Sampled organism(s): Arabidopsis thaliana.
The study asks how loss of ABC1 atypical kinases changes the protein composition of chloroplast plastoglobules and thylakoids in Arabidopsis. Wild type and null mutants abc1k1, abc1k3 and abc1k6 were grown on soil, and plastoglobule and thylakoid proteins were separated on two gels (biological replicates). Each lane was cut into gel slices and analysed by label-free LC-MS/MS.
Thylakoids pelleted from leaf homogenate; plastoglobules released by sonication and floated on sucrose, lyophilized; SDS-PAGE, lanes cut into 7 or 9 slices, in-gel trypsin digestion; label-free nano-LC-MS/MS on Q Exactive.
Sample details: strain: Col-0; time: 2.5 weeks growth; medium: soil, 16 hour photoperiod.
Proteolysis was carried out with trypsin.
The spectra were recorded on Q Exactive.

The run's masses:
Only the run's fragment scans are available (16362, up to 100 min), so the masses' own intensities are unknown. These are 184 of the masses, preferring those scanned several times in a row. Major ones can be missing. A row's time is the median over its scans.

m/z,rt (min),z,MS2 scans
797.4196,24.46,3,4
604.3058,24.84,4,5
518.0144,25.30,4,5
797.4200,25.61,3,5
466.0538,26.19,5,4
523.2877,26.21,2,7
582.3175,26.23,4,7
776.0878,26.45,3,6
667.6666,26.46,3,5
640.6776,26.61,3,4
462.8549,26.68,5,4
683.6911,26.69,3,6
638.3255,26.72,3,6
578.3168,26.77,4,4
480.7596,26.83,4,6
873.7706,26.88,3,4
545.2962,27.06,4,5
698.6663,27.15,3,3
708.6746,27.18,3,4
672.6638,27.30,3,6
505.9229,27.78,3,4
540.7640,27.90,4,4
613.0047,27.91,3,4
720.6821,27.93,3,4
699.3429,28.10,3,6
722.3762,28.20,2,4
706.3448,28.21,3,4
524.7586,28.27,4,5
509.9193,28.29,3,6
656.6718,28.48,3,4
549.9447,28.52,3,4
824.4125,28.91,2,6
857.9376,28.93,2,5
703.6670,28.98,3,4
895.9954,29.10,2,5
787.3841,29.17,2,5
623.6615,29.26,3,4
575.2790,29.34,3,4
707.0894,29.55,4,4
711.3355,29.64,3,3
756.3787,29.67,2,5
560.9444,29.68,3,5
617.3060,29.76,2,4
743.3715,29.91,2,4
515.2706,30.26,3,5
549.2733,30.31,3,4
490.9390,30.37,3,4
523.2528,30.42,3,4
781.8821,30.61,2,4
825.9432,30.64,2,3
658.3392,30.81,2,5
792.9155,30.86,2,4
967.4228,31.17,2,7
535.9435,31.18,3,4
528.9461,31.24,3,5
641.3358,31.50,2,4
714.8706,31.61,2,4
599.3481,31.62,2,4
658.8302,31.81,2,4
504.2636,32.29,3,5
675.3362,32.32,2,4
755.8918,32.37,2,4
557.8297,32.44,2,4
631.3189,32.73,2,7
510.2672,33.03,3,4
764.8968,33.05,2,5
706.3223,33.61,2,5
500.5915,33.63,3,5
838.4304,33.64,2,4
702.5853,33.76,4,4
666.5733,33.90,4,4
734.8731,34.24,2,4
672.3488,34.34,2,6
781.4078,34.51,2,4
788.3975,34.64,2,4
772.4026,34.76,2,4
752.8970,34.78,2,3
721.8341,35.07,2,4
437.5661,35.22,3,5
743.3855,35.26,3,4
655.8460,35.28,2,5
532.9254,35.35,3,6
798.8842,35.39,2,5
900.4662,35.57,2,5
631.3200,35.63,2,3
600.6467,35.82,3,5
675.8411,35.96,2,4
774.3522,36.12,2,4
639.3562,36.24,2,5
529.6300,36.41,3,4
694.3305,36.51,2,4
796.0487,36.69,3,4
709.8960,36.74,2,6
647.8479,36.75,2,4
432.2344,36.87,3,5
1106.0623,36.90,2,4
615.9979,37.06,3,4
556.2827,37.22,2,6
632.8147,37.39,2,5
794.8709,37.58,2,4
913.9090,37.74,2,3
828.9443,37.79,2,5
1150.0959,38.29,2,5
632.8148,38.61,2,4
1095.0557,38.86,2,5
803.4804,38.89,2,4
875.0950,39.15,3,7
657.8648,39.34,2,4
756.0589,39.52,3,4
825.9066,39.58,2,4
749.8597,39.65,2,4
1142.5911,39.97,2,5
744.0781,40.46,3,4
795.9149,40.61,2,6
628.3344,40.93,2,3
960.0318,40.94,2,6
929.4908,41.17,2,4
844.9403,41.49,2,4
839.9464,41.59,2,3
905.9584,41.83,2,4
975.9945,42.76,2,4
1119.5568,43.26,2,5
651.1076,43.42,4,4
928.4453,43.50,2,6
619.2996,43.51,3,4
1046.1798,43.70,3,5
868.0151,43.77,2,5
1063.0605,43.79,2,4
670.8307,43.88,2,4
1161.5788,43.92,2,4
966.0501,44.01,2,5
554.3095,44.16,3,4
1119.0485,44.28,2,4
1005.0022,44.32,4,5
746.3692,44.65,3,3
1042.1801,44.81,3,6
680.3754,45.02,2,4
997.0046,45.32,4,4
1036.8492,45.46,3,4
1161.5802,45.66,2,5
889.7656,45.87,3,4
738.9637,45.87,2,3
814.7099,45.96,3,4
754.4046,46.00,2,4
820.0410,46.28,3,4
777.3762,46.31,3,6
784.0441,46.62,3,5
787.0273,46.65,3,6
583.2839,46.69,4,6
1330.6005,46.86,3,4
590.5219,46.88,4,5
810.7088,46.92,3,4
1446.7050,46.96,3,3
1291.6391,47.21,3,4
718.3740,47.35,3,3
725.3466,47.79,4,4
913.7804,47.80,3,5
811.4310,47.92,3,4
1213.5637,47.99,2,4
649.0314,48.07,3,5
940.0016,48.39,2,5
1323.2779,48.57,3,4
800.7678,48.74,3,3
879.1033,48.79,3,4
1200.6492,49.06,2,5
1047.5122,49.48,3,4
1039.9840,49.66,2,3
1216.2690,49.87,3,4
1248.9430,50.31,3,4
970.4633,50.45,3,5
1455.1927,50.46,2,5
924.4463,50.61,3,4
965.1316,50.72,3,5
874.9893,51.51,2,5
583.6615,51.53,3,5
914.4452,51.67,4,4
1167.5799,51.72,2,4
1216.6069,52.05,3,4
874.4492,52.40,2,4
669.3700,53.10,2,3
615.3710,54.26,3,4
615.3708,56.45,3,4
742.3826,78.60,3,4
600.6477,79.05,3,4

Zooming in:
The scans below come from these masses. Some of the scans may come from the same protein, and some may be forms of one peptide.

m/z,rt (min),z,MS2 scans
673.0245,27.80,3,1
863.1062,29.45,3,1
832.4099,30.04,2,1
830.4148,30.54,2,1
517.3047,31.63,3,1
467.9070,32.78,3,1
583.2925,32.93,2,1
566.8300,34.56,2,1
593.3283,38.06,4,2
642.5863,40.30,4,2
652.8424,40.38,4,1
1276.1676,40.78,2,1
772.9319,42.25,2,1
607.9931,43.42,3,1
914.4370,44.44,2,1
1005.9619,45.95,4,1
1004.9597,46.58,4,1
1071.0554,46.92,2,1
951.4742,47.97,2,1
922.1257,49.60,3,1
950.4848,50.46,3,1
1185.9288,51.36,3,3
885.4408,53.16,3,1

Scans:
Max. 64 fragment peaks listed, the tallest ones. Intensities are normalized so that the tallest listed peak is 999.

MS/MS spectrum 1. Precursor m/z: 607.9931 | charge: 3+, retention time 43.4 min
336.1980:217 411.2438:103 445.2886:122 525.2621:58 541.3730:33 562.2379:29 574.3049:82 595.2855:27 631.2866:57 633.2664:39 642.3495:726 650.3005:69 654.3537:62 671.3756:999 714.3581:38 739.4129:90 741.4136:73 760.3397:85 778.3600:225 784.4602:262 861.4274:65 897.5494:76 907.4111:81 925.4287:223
Assigned peaks:
- 671.3756: y6
- 784.4602: y7 +I
- 897.5494: y8 +I
- 650.3005: b6
- 778.3600: b8 +AG
- 925.4287: b9 +F
- 654.3537: y6-NH3
- 714.3581: b8-CH4SO
- 861.4274: b9-CH4SO
- 907.4111: b9-H2O
Proposed sequence: W[Trp->Kynurenin]AM[Oxidation]LGAAGFIIPEALNK
Estimated confidence: 35%
Lower-ranked matches: another sequence or form 65%

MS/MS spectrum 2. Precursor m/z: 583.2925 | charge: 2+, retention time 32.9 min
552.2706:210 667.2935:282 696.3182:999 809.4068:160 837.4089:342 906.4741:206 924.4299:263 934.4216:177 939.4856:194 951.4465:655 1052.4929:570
Assigned peaks:
- 552.2706: y4
- 667.2935: y5 +D
- 837.4089: y7 +GL
- 951.4465: y8 +N
- 1052.4929: y9 +T
- 934.4216: y8-NH3
Proposed sequence: ITNGLDFE[Methyl]DK
Estimated confidence: 50%
Lower-ranked matches: ITNGLDFED[Methyl]K 35%; another sequence or form 15%

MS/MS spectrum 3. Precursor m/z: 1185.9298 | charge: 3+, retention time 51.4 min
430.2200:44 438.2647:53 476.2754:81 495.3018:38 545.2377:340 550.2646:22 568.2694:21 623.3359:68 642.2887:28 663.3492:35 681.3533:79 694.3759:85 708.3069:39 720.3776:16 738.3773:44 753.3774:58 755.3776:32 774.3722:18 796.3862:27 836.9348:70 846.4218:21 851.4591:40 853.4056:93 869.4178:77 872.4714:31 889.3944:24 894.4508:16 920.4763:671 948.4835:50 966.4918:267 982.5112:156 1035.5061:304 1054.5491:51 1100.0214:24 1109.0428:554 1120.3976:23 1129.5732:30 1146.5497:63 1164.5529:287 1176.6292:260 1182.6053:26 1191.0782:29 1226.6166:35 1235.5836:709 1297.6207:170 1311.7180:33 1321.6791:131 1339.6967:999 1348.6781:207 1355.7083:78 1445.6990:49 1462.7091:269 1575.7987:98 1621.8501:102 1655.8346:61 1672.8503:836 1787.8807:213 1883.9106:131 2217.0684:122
Assigned peaks:
- 476.2754: y4
- 623.3359: y5 +F
- 694.3759: y6 +A
- 920.4763: y8 +PE
- 1035.5061: y9 +D
- 1164.5529: y10 +E
- 1235.5836: y11 +A
- 1348.6781: y12 +L
- 1462.7091: y13 +N
- 1575.7987: y14 +L
- 1672.8503: y15 +P
- 836.9348: y15^2
- 1787.8807: y16 +D
- 894.4508: y16^2
- 2217.0684: y21
- 1109.0428: y21^2
- 495.3018: b6
- 681.3533: b8 +GE
- 738.3773: b9 +G
- 851.4591: b10 +L
- 966.4918: b11 +D
- 1176.6292: b13 +PL
- 1339.6967: b14 +Y
- 1621.8501: b18
- 1883.9106: b20 +FD
- 1146.5497: y10-H2O
- 1445.6990: y13-NH3
- 1655.8346: y15-NH3
- 1100.0214: y21-H2O^2
- 663.3492: b8-H2O
- 720.3776: b9-H2O
- 948.4835: b11-H2O
- 1321.6791: b14-H2O
- 545.2377: internal PGGAFD
Proposed sequence: IGGGPLGEGLDPLYPGGAFDPLNLAEDPEAFSELK
Estimated confidence: 99%

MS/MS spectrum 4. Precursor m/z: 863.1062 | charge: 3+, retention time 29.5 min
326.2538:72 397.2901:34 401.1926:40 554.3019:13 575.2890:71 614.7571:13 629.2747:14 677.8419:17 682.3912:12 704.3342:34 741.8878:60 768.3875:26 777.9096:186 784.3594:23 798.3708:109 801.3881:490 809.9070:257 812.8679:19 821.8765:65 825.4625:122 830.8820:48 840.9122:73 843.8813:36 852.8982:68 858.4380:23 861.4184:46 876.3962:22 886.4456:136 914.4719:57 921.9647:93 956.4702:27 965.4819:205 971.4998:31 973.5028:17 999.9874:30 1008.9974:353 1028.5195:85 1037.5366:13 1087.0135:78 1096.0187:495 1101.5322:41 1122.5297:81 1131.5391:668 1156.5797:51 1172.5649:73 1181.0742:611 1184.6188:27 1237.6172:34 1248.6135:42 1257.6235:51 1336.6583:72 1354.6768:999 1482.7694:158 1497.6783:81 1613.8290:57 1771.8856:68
Assigned peaks:
- 575.2890: y5
- 704.3342: y6 +E
- 801.3881: y7 +P
- 914.4719: y8 +L
- 1028.5195: y9 +N
- 1156.5797: y10 +Q
- 1257.6235: y11 +T
- 1354.6768: y12 +P
- 677.8419: y12^2
- 1482.7694: y13 +K
- 741.8878: y13^2
- 1771.8856: y16 +GTM
- 886.4456: y16^2
- 921.9647: y17^2 +A
- 965.4819: y18^2 +S
- 1008.9974: y19^2 +S
- 1096.0187: y20^2 +C[Propionamide]
- 1131.5391: y21^2 +A
- 1181.0742: y22^2 +V
- 1237.6172: y23^2 +I
- 784.3594: y7-NH3
- 1336.6583: y12-H2O
- 999.9874: y19-H2O^2
- 1087.0135: y20-H2O^2
- 1122.5297: y21-H2O^2
- 1172.5649: y22-NH3^2
Proposed sequence: IIVAC[Propionamide]SSAGTMKPTQNLPEGQQSR
Estimated confidence: 90%

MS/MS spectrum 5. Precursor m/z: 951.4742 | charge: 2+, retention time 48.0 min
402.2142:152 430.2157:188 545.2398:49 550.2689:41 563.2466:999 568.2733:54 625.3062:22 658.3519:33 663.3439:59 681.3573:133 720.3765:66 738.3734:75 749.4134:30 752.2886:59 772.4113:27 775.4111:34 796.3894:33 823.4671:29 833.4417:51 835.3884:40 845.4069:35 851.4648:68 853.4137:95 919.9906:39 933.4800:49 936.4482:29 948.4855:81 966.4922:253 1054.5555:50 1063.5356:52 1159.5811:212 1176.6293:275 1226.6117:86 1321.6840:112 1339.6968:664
Compared with scan 3, the neutral mass is about 1653.83 Da lighter. Recurring here: scan 3's b8, b9, b10, b11, b13 and b14. Moved by the same mass: that scan's y21 to 563.2466 (y6 here).
Assigned peaks:
- 563.2466: y6
- 936.4482: y9 +PLY
- 681.3573: b8
- 738.3734: b9 +G
- 851.4648: b10 +L
- 966.4922: b11 +D
- 1063.5356: b12 +P
- 1176.6293: b13 +L
- 1339.6968: b14 +Y
- 545.2398: y6-H2O
- 663.3439: b8-H2O
- 948.4855: b11-H2O
- 1321.6840: b14-H2O
- 823.4671: a10
Proposed sequence: IGGGPLGEGLDPLYPGGAFD
Estimated confidence: 90%

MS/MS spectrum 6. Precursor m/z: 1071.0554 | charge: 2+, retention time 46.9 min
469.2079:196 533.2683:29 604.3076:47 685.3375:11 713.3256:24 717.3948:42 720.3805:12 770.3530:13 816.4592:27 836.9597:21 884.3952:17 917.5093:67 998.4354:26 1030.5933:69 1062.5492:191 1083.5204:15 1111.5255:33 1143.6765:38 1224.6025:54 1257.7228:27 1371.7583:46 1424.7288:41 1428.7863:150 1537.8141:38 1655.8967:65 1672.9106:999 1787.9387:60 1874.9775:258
Assigned peaks:
- 533.2683: y5
- 604.3076: y6 +A
- 717.3948: y7 +I
- 816.4592: y8 +V
- 917.5093: y9 +T
- 1030.5933: y10 +L
- 1143.6765: y11 +L
- 1257.7228: y12 +N
- 1371.7583: y13 +N
- 1428.7863: y14 +G
- 1672.9106: y16 +PF
- 836.9597: y16^2
- 1787.9387: y17 +D
- 1874.9775: y18 +S
- 469.2079: b4
- 713.3256: b6 +PF
- 770.3530: b7 +G
- 884.3952: b8 +N
- 998.4354: b9 +N
- 1111.5255: b10 +L
- 1224.6025: b11 +L
- 1424.7288: b13 +TV
- 1537.8141: b14 +I
- 1655.8967: y16-NH3
- 685.3375: a6
- 1083.5204: a10
- 1062.5492: precursor-NH3^2
Proposed sequence: H[Oxidation]LSDPFGNNLLTVIAGTAER
Estimated confidence: 75%
Lower-ranked matches: another sequence or form 25%

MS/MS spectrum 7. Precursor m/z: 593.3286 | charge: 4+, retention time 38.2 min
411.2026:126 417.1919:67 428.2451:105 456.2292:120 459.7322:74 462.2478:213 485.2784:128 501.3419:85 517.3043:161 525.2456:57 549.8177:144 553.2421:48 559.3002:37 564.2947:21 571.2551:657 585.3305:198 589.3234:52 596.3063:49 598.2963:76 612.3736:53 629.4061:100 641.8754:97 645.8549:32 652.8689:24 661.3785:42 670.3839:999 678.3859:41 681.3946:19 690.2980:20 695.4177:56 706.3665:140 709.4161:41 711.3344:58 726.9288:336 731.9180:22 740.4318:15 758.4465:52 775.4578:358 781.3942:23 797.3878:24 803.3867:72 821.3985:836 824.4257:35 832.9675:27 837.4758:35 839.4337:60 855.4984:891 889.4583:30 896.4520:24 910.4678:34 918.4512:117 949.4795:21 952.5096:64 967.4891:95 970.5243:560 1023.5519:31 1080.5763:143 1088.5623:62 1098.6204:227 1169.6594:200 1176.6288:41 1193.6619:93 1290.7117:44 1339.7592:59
Assigned peaks:
- 501.3419: y5
- 629.4061: y6 +Q
- 758.4465: y7 +E
- 855.4984: y8 +P
- 970.5243: y9 +D
- 1098.6204: y10 +K
- 549.8177: y10^2
- 1169.6594: y11 +A
- 585.3305: y11^2
- 641.8754: y12^2 +L
- 1339.7592: y13 +G
- 670.3839: y13^2
- 726.9288: y14^2 +L
- 775.4578: y15^2 +P
- 517.3043: y15^3
- 832.9675: y16^2 +D
- 462.2478: b5
- 559.3002: b6 +P
- 706.3665: b7 +F
- 821.3985: b8 +D
- 411.2026: b8^2
- 918.4512: b9 +P
- 459.7322: b9^2
- 1088.5623: b11 +LG
- 612.3736: y6-NH3
- 740.4318: y7-H2O
- 837.4758: y8-H2O
- 952.5096: y9-H2O
- 661.3785: y13-H2O^2
- 803.3867: b8-H2O
- 456.2292: internal PGGPF
- 571.2551: internal PGGPFD
- 596.3063: internal PEQGAL
Proposed sequence: LHPGGPFDPLGLAKDPEQGALLK
Estimated confidence: 99%

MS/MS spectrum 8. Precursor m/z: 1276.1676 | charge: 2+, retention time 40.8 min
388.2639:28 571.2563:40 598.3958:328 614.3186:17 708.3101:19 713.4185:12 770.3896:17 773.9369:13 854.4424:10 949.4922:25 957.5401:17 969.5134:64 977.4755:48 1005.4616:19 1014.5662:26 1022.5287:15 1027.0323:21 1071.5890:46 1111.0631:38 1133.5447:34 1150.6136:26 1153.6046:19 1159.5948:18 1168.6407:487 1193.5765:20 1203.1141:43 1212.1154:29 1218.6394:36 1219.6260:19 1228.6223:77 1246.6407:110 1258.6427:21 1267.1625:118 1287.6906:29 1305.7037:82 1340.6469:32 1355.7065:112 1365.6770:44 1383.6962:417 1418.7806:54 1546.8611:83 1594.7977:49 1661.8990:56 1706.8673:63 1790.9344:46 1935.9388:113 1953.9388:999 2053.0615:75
Assigned peaks:
- 598.3958: y6
- 713.4185: y7 +D
- 957.5401: y9 +PF
- 1014.5662: y10 +G
- 1071.5890: y11 +G
- 1168.6407: y12 +P
- 1305.7037: y13 +H
- 1418.7806: y14 +L
- 1546.8611: y15 +K
- 773.9369: y15^2
- 1661.8990: y16 +D
- 1790.9344: y17 +E
- 969.5134: y18^2 +F
- 2053.0615: y19 +D
- 1027.0323: y19^2
- 1219.6260: y23^2
- 614.3186: b6
- 1005.4616: b9 +FED
- 1133.5447: b10 +K
- 1246.6407: b11 +L
- 1383.6962: b12 +H
- 1594.7977: b15 +PGG
- 1953.9388: b18 +PFD
- 977.4755: b18^2
- 1111.0631: b21^2 +PLG
- 1203.1141: b23^2 +LA
- 1150.6136: y12-H2O
- 1287.6906: y13-H2O
- 1228.6223: b11-H2O
- 1365.6770: b12-H2O
- 1935.9388: b18-H2O
- 1218.6394: a11
- 1355.7065: a12
- 1267.1625: precursor-H2O^2
- 571.2563: internal PGGPFD
Proposed sequence: ITNGLDFEDKLHPGGPFDPLGLAK
Estimated confidence: 99%

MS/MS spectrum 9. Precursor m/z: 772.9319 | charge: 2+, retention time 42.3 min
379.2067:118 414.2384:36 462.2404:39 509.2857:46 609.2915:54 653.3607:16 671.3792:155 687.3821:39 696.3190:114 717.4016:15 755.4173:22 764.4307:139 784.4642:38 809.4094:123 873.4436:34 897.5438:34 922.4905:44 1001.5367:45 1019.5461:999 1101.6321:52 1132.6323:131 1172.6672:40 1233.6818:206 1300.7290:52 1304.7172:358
Assigned peaks:
- 671.3792: y6
- 784.4642: y7 +I
- 897.5438: y8 +I
- 1101.6321: y10 +GF
- 1172.6672: y11 +A
- 1300.7290: y13 +GA
- 653.3607: y6-H2O
Proposed sequence: MLGAAGFIIPEALNK
Estimated confidence: 90%

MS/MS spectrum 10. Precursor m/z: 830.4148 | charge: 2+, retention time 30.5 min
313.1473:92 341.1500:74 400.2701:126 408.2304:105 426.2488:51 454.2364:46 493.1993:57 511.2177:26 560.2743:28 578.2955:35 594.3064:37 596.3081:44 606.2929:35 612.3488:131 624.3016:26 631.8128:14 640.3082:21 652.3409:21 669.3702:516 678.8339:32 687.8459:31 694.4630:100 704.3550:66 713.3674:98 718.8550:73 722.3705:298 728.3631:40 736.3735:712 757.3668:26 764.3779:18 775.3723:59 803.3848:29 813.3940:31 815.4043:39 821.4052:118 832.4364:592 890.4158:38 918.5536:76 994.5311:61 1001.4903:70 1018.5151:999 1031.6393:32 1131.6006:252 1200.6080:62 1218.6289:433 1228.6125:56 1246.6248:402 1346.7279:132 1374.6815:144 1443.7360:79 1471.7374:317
Assigned peaks:
- 400.2701: y3 +RPK
- 612.3488: y5 +PD
- 669.3702: y6 +G
- 832.4364: y7 +Y
- 1018.5151: y8 +W
- 1131.6006: y9 +I
- 1246.6248: y10 +S[Formyl]
- 1374.6815: y11 +Q
- 687.8459: y11^2
- 1471.7374: y12 +P
- 736.3735: y12^2
- 757.3668: b13^2
- 652.3409: y6-NH3
- 815.4043: y7-NH3
- 1001.4903: y8-NH3
- 1228.6125: y10-H2O
- 511.2177: b5-H2O
- 624.3016: b6-H2O
- 821.4052: precursor-H2O^2
- 341.1500: internal PQS[Formyl]
- 640.3082: internal PQS[Formyl]IW
Proposed sequence: STPQS[Formyl]IWYGPDRPK
Estimated confidence: 90%

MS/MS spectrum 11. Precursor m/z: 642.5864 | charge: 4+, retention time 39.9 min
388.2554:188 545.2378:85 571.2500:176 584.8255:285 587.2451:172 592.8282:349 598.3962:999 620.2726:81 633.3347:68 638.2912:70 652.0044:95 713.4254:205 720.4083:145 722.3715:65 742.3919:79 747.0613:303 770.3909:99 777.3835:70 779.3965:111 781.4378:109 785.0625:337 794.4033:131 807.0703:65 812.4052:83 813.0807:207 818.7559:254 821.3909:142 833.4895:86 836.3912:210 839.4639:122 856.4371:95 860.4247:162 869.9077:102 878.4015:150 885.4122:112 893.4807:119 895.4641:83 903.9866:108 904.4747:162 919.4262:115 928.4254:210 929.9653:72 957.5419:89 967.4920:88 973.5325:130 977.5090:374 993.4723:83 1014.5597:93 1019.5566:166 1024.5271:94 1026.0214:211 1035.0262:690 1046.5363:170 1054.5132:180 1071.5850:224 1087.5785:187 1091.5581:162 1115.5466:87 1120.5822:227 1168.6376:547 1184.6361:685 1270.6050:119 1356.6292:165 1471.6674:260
Relative to scan 8, this peptide measures about 16.00 Da heavier. Recurring here: scan 8's y6, y7, y9, y10 and y11. Shifted by that mass, divided by the ion's charge: that scan's y12 to 1184.6361, y18^2 to 977.5090, y19^2 to 1035.0262.
Assigned peaks:
- 388.2554: y4
- 598.3962: y6 +PL
- 713.4254: y7 +D
- 957.5419: y9 +PF
- 1014.5597: y10 +G
- 1071.5850: y11 +G
- 1184.6361: y12 +P[Oxidation]
- 592.8282: y12^2
- 839.4639: y16^2
- 903.9866: y17^2 +E
- 977.5090: y18^2 +F
- 652.0044: y18^3
- 1035.0262: y19^2 +D
- 1091.5581: y20^2 +L
- 747.0613: y21^3 +G
- 785.0625: y22^3 +N
- 818.7559: y23^3 +T
- 777.3835: b14^2
- 895.4641: y17-NH3^2
- 1026.0214: y19-H2O^2
- 1115.5466: b10-H2O
- 919.4262: b17-NH3^2
- 587.2451: internal P[Oxidation]GGPFD
Proposed sequence: ITNGLDFEDKLHP[Oxidation]GGPFDPLGLAK
Estimated confidence: 55%
Lower-ranked matches: ITNGLDFEDKLH[Oxidation]PGGPFDPLGLAK 10%; another sequence or form 35%

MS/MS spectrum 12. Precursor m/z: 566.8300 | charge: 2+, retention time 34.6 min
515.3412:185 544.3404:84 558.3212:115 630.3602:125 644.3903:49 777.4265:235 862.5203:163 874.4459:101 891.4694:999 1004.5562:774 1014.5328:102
Assigned peaks:
- 630.3602: y5
- 777.4265: y6 +F
- 891.4694: y7 +N
- 1004.5562: y8 +L
- 874.4459: y7-NH3
- 558.3212: precursor-NH3^2
Proposed sequence: KLNFDNLLR
Estimated confidence: 99%

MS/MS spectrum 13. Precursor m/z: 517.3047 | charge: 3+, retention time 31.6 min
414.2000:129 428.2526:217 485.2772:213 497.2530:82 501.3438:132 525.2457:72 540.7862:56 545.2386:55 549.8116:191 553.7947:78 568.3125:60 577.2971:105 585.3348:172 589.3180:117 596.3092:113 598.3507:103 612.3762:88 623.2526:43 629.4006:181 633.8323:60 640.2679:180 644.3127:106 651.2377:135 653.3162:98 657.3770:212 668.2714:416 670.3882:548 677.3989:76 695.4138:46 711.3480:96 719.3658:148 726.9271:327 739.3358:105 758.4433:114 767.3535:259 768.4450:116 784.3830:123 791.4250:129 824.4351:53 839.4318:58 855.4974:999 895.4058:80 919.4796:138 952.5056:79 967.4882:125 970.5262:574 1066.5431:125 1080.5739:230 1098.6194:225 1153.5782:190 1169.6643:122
Against scan 7, this peptide measures about 820.39 Da lighter. The peaks in common include that scan's y8, y9, y10, y10^2, y11, y11^2, y13^2 and y14^2.
Assigned peaks:
- 501.3438: y5
- 629.4006: y6 +Q
- 758.4433: y7 +E
- 855.4974: y8 +P
- 428.2526: y8^2
- 970.5262: y9 +D
- 1098.6194: y10 +K
- 549.8116: y10^2
- 1169.6643: y11 +A
- 585.3348: y11^2
- 670.3882: y13^2 +GL
- 726.9271: y14^2 +L
- 695.4138: b7
- 553.7947: b11^2
- 589.3180: b12^2 +A
- 612.3762: y6-NH3
- 952.5056: y9-H2O
- 677.3989: b7-H2O
- 596.3092: internal PEQGAL
Proposed sequence: PLGLAKDPEQGALLK
Estimated confidence: 99%

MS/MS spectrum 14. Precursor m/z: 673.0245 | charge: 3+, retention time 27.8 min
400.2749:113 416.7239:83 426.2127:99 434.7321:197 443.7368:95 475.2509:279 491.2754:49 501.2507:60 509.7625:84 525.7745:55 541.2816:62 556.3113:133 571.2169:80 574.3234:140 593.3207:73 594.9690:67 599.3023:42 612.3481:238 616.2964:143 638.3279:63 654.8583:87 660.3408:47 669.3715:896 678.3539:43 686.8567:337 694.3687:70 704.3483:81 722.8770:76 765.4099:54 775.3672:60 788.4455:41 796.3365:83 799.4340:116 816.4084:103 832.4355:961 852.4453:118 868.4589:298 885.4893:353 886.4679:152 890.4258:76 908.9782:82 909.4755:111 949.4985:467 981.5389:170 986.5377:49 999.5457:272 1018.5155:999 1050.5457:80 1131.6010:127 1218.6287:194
Compared with scan 10, this peptide measures about 357.24 Da heavier. Shared peaks include scan 10's y5, y6, y7, y8 and y9.
Assigned peaks:
- 612.3481: y5
- 669.3715: y6 +G
- 832.4355: y7 +Y
- 416.7239: y7^2
- 1018.5155: y8 +W
- 509.7625: y8^2
- 1131.6010: y9 +I
- 1218.6287: y10 +S
- 816.4084: y14^2
- 908.9782: y15^2 +K[Carbamidomethyl]
- 574.3234: b5
- 799.4340: b7 +PQ
- 886.4679: b8 +S
- 443.7368: b8^2
- 999.5457: b9 +I
- 593.3207: b10^2 +W
- 501.2507: y8-NH3^2
- 949.4985: y16-H2O^2
- 556.3113: b5-H2O
- 868.4589: b8-H2O
- 434.7321: b8-H2O^2
- 981.5389: b9-H2O
- 491.2754: b9-H2O^2
- 426.2127: internal GPDR
- 909.4755: y15^2 13C
Proposed sequence: TVK[Carbamidomethyl]STPQSIWYGPDRPK
Estimated confidence: 90%

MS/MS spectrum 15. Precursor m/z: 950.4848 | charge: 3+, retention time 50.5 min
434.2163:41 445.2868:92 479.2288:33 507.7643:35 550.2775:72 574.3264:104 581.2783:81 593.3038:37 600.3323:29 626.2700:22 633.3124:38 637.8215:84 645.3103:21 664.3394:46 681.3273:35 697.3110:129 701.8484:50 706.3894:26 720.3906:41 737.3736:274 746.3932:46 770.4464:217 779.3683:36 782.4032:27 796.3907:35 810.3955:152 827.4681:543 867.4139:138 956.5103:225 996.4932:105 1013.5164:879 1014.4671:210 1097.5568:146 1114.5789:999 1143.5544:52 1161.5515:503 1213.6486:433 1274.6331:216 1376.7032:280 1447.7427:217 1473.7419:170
Assigned peaks:
- 574.3264: y5
- 770.4464: y7 +PV
- 827.4681: y8 +G
- 956.5103: y9 +E
- 1013.5164: y10 +G
- 1114.5789: y11 +T
- 1213.6486: y12 +V
- 1376.7032: y13 +Y
- 1447.7427: y14 +A
- 479.2288: b4
- 550.2775: b5 +A
- 697.3110: b6 +M[Oxidation]
- 810.3955: b7 +L
- 867.4139: b8 +G
- 1014.4671: b9 +F
- 1161.5515: b10 +F
- 1274.6331: b11 +I
- 1473.7419: b13 +QA
- 996.4932: y10-NH3
- 1097.5568: y11-NH3
- 633.3124: b6-CH4SO
- 746.3932: b7-CH4SO
- 1143.5544: b10-H2O
- 782.4032: a7
Proposed sequence: LAM[Oxidation]FAM[Oxidation]LGFFIQAYVTGEGPVENLAK
Estimated confidence: 99%

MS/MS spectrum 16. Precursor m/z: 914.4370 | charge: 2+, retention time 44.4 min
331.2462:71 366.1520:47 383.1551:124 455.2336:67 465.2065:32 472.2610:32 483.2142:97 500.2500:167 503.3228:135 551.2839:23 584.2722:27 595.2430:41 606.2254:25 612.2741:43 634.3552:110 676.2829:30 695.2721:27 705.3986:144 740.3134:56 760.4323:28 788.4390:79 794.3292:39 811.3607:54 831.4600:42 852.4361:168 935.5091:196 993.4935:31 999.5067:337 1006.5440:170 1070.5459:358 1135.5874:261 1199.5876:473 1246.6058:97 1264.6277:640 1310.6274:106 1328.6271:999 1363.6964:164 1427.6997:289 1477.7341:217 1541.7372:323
Assigned peaks:
- 503.3228: y5
- 634.3552: y6 +M
- 705.3986: y7 +A
- 852.4361: y8 +M[Oxidation]
- 999.5067: y9 +F
- 1070.5459: y10 +A
- 1199.5876: y11 +E
- 1328.6271: y12 +E
- 1427.6997: y13 +V
- 1541.7372: y14 +N
- 500.2500: b5
- 788.4390: y8-CH4SO
- 935.5091: y9-CH4SO
- 1006.5440: y10-CH4SO
- 1135.5874: y11-CH4SO
- 1264.6277: y12-CH4SO
- 1310.6274: y12-H2O
- 1363.6964: y13-CH4SO
- 612.2741: b6-NH3
- 811.3607: b8-H2O
- 366.1520: internal AFM[Oxidation]
Proposed sequence: NATNVEEAFM[Oxidation]AMTAAIK
Estimated confidence: 99%

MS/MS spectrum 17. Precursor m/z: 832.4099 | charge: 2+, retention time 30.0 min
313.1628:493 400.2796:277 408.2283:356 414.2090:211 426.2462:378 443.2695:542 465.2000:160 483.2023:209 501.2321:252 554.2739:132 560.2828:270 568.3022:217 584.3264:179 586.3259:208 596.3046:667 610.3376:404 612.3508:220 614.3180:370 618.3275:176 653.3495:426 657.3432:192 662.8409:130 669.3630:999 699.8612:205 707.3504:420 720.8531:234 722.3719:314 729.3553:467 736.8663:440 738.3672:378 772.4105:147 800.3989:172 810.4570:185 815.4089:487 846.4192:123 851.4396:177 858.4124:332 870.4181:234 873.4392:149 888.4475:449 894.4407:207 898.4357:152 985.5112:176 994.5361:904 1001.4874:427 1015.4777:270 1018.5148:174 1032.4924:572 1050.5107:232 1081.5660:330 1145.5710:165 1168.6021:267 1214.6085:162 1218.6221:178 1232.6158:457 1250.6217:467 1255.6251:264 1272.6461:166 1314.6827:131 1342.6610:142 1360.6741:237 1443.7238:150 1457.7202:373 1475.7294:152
Assigned peaks:
- 612.3508: y5
- 669.3630: y6 +G
- 1050.5107: y8 +W[Dioxidation]Y
- 1250.6217: y10 +SI
- 1475.7294: y12 +PQ
- 738.3672: y12^2
- 501.2321: b5
- 614.3180: b6 +I
- 815.4089: y7-NH3
- 1032.4924: y8-H2O
- 1145.5710: y9-H2O
- 1232.6158: y10-H2O
- 1360.6741: y11-H2O
- 1457.7202: y12-H2O
- 729.3553: y12-H2O^2
- 596.3046: b6-H2O
- 586.3259: a6
Proposed sequence: STPQSIW[Dioxidation]YGPDRPK
Estimated confidence: 35%
Lower-ranked matches: another sequence or form 65%

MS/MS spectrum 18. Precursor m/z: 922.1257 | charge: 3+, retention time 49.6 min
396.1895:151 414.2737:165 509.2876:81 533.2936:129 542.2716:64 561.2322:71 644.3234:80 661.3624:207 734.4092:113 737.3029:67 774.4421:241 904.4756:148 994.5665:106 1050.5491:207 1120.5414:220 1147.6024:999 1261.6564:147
Assigned peaks:
- 533.2936: y5
- 661.3624: y6 +Q
- 774.4421: y7 +I
- 1050.5491: y9 +EF
- 1147.6024: y10 +P
- 1261.6564: y11 +N
- 644.3234: y6-NH3
- 904.4756: y8-NH3
Proposed sequence: LGFAFFGIFSGTEENPEFIQSVEAK
Estimated confidence: 90%

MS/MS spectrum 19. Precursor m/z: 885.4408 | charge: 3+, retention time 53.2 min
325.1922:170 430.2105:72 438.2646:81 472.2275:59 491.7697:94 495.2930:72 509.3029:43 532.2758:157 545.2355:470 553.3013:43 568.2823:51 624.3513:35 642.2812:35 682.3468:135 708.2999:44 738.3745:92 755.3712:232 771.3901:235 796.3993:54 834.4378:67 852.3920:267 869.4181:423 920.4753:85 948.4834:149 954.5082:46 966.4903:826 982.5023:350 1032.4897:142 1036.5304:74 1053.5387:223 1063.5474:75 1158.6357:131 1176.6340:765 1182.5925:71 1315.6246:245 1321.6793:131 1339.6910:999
Relative to scan 5, this peptide measures about 752.37 Da heavier. Recurring here: that scan's b9, b11, b12, b13 and b14. Moved by the same mass: scan 5's y6 to 1315.6246 (y13 here).
Assigned peaks:
- 771.3901: y7
- 1315.6246: y13
- 495.2930: b6
- 738.3745: b9 +GEG
- 966.4903: b11 +LD
- 1063.5474: b12 +P
- 1176.6340: b13 +L
- 1339.6910: b14 +Y
- 948.4834: b11-H2O
- 1321.6793: b14-H2O
- 430.2105: internal PGGAF
- 545.2355: internal PGGAFD
Proposed sequence: IGGGPLGEGLDPLYPGGAFDPLNLAED
Estimated confidence: 90%

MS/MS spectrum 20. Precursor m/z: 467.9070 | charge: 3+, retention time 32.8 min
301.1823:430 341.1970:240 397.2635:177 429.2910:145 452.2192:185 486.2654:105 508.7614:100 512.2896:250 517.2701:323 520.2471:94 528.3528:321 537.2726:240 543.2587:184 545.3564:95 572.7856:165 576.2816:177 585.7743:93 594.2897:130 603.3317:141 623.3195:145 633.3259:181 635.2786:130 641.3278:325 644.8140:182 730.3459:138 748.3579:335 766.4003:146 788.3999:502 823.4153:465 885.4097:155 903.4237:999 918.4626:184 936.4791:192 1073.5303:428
Relative to scan 8, the neutral mass is about 1149.62 Da lighter. Moved by the same mass, divided by the ion's charge: that scan's y16 to 512.2896 (y4 here), y17 to 641.3278 (y5 here), y19 to 903.4237 (y7 here), y19^2 to 452.2192 (y7^2 here), y23^2 to 644.8140 (y11^2 here).
Assigned peaks:
- 397.2635: y3 +KLH
- 512.2896: y4 +D
- 641.3278: y5 +E
- 788.3999: y6 +F
- 903.4237: y7 +D
- 452.2192: y7^2
- 508.7614: y8^2 +L
- 1073.5303: y9 +G
- 537.2726: y9^2
- 594.2897: y10^2 +N
- 644.8140: y11^2 +T
- 623.3195: y5-H2O
- 885.4097: y7-H2O
- 585.7743: y10-NH3^2
- 301.1823: a3
- 520.2471: internal FEDK
Proposed sequence: ITNGLDFEDKLH
Estimated confidence: 99%

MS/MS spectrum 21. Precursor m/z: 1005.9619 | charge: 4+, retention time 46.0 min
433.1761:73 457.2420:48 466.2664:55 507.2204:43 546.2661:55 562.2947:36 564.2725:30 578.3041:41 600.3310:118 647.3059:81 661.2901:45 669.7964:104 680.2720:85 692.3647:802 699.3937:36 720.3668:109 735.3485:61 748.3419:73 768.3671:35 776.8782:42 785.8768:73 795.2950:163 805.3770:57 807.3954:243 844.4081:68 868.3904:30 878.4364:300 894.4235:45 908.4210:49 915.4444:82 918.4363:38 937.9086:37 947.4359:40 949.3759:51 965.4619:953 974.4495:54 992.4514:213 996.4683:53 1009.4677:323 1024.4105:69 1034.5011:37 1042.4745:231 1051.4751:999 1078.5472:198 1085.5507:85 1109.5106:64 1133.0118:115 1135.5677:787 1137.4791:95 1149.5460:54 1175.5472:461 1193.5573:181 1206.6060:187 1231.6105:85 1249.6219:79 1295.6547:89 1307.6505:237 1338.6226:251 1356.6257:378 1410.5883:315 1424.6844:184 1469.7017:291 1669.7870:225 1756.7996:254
Assigned peaks:
- 466.2664: y4
- 692.3647: y6 +PE
- 807.3954: y7 +D
- 878.4364: y8 +A
- 965.4619: y9 +S
- 1078.5472: y10 +L
- 1135.5677: y11 +G
- 1206.6060: y12 +A
- 1307.6505: y13 +T
- 1669.7870: y16 +GW[Trp->Kynurenin]D
- 974.4495: y18^2 +DY
- 1051.4751: y20^2 +PG
- 1133.0118: y21^2 +Y
- 578.3041: b5
- 908.4210: b8 +SEN
- 1009.4677: b9 +T
- 1193.5573: b11 +PS
- 1356.6257: b12 +Y
- 1469.7017: b13 +L
- 1756.7996: b16 +TGE
- 947.4359: y9-H2O
- 1042.4745: y20-H2O^2
- 992.4514: b9-NH3
- 1175.5472: b11-H2O
- 1338.6226: b12-H2O
- 433.1761: internal YPGD
- 680.2720: internal PGDYGW[Trp->Kynurenin]
Proposed sequence: YLGPFSENTPSYLTGEYPGDYGW[Trp->Kynurenin]DTAGLSADPETFAK
Estimated confidence: 85%
Lower-ranked matches: another sequence or form 15%

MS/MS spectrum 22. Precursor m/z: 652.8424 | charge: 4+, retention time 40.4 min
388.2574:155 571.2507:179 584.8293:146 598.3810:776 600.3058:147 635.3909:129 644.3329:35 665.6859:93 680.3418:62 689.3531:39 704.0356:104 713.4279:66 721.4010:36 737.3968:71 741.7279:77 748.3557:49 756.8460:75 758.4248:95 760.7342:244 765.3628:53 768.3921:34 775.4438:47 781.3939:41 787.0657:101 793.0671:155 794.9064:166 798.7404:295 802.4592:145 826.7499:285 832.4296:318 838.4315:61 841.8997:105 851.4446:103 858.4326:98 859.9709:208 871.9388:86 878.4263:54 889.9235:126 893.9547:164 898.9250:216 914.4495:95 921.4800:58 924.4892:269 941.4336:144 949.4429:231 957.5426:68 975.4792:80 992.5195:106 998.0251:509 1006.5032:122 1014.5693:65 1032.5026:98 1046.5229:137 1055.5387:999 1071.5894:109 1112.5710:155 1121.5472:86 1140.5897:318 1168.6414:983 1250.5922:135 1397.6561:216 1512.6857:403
Assigned peaks:
- 388.2574: y4
- 713.4279: y7 +DPL
- 957.5426: y9 +PF
- 1014.5693: y10 +G
- 1071.5894: y11 +G
- 1168.6414: y12 +P
- 584.8293: y12^2
- 802.4592: y15^2 +KLH[Carbamidomethyl]
- 859.9709: y16^2 +D
- 924.4892: y17^2 +E
- 998.0251: y18^2 +F
- 665.6859: y18^3
- 1055.5387: y19^2 +D
- 704.0356: y19^3
- 741.7279: y20^3 +L
- 1140.5897: y21^2 +G
- 760.7342: y21^3
- 798.7404: y22^3 +N
- 832.4296: y23^3 +T
- 851.4446: y16-NH3^2
- 1046.5229: y19-H2O^2
- 571.2507: internal PGGPFD
Proposed sequence: ITNGLDFEDKLH[Carbamidomethyl]PGGPFDPLGLAK
Estimated confidence: 35%
Lower-ranked matches: ITNGLDFEDK[Carbamidomethyl]LHPGGPFDPLGLAK 35%; another sequence or form 30%

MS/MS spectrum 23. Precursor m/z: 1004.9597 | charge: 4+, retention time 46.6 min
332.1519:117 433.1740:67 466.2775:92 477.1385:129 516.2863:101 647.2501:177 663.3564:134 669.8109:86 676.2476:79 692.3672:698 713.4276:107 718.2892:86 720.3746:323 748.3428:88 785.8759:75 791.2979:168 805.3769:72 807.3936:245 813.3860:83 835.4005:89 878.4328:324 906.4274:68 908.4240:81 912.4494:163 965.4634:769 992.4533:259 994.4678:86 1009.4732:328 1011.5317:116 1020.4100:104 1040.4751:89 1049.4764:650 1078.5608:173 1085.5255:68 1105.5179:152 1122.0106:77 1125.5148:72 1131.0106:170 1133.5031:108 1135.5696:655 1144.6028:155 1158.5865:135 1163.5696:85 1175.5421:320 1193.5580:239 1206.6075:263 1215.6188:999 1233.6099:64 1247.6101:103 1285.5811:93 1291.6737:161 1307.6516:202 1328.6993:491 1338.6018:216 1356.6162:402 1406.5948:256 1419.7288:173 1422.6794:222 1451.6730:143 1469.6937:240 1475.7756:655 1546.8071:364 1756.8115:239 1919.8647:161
Against scan 21, this peptide measures about 4.01 Da lighter. Recurring here: scan 21's y6, y7, y8, y9, y10, y11, y12 and y13. Moved by the same mass, divided by the ion's charge: that scan's y20^2 to 1049.4764, y21^2 to 1131.0106.
Assigned peaks:
- 466.2775: y4
- 692.3672: y6 +PE
- 807.3936: y7 +D
- 878.4328: y8 +A
- 965.4634: y9 +S
- 1078.5608: y10 +L
- 1135.5696: y11 +G
- 1206.6075: y12 +A
- 1307.6516: y13 +T
- 1422.6794: y14 +D
- 1049.4764: y20^2
- 1131.0106: y21^2 +Y
- 908.4240: b8
- 1009.4732: b9 +T
- 1193.5580: b11 +PS
- 1356.6162: b12 +Y
- 1469.6937: b13 +L
- 1756.8115: b16 +TGE
- 1919.8647: b17 +Y
- 906.4274: y17-NH3^2
- 1040.4751: y20-H2O^2
- 1122.0106: y21-H2O^2
- 992.4533: b9-NH3
- 1175.5421: b11-H2O
- 1338.6018: b12-H2O
- 1451.6730: b13-H2O
- 433.1740: internal YPGD
Proposed sequence: YLGPFSENTPSYLTGEYPGDYGWDTAGLSADPETFAK
Estimated confidence: 90%

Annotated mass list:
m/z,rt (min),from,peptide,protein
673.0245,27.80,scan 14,TVK[Carbamidomethyl]STPQSIWYGPDRPK,LHCB2.2 (or a close relative)
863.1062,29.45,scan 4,IIVAC[Propionamide]SSAGTMKPTQNLPEGQQSR,At4g27700
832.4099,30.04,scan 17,STPQSIW[Dioxidation]YGPDRPK (only a guess),"LHCB2.2 (or a close relative), if the peptide is right"
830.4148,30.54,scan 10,STPQS[Formyl]IWYGPDRPK,LHCB2.2 (or a close relative)
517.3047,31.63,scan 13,PLGLAKDPEQGALLK,LHCB5
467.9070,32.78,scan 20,ITNGLDFEDKLH,LHCB5
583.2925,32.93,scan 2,ITNGLDFE[Methyl]DK (site uncertain),LHCB5
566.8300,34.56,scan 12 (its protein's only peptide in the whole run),KLNFDNLLR,hypothetical protein (A0A7G2DWJ7) (rests on one peptide)
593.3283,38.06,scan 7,LHPGGPFDPLGLAKDPEQGALLK,LHCB5
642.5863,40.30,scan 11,ITNGLDFEDKLHP[Oxidation]GGPFDPLGLAK (uncertain),"LHCB5, if the peptide is right"
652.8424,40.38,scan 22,ITNGLDFEDKLH[Carbamidomethyl]PGGPFDPLGLAK (only a guess),"LHCB5, if the peptide is right"
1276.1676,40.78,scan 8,ITNGLDFEDKLHPGGPFDPLGLAK,LHCB5
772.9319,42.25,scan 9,MLGAAGFIIPEALNK,LHCB5
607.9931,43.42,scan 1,W[Trp->Kynurenin]AM[Oxidation]LGAAGFIIPEALNK (only a guess),"LHCB5, if the peptide is right"
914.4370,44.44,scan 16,NATNVEEAFM[Oxidation]AMTAAIK,RABD2B (or a close relative)
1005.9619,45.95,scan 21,YLGPFSENTPSYLTGEYPGDYGW[Trp->Kynurenin]DTAGLSADPETFAK,LHCB2.2 (or a close relative)
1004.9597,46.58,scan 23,YLGPFSENTPSYLTGEYPGDYGWDTAGLSADPETFAK,LHCB2.2 (or a close relative)
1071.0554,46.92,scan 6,H[Oxidation]LSDPFGNNLLTVIAGTAER (uncertain),"LHCB5, if the peptide is right"
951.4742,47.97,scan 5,IGGGPLGEGLDPLYPGGAFD,LHCB2.2 (or a close relative)
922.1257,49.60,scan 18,LGFAFFGIFSGTEENPEFIQSVEAK,At4g27700
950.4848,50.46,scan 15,LAM[Oxidation]FAM[Oxidation]LGFFIQAYVTGEGPVENLAK,LHCB5
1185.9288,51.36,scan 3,IGGGPLGEGLDPLYPGGAFDPLNLAEDPEAFSELK,LHCB2.2 (or a close relative)
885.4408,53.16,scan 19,IGGGPLGEGLDPLYPGGAFDPLNLAED,LHCB2.2 (or a close relative)

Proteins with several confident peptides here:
- Scans 2, 7, 8, 9, 13, 15 and 20: 7 peptides of Chlorophyll a-b binding protein CP26, chloroplastic (LHCB5, Q9XF89). These scans cover residues 122-136, 190-222 and 231-256 of its 280 residues. Scans 1, 6, 11 and 22 may belong here too.
- Scans 3, 5, 10, 14, 19, 21 and 23: 6 peptides of Chlorophyll a-b binding protein 2.2, chloroplastic (LHCB2.2, Q9S7J7). These scans cover residues 40-93 and 176-210 of its 265 residues. Each could also come from a close relative. Scan 17 may belong here too.
- Scans 4 and 18: 2 peptides of Rhodanese-like domain-containing protein 14, chloroplastic (At4g27700, Q94A65). These scans cover residues 131-155 and 162-185 of its 224 residues.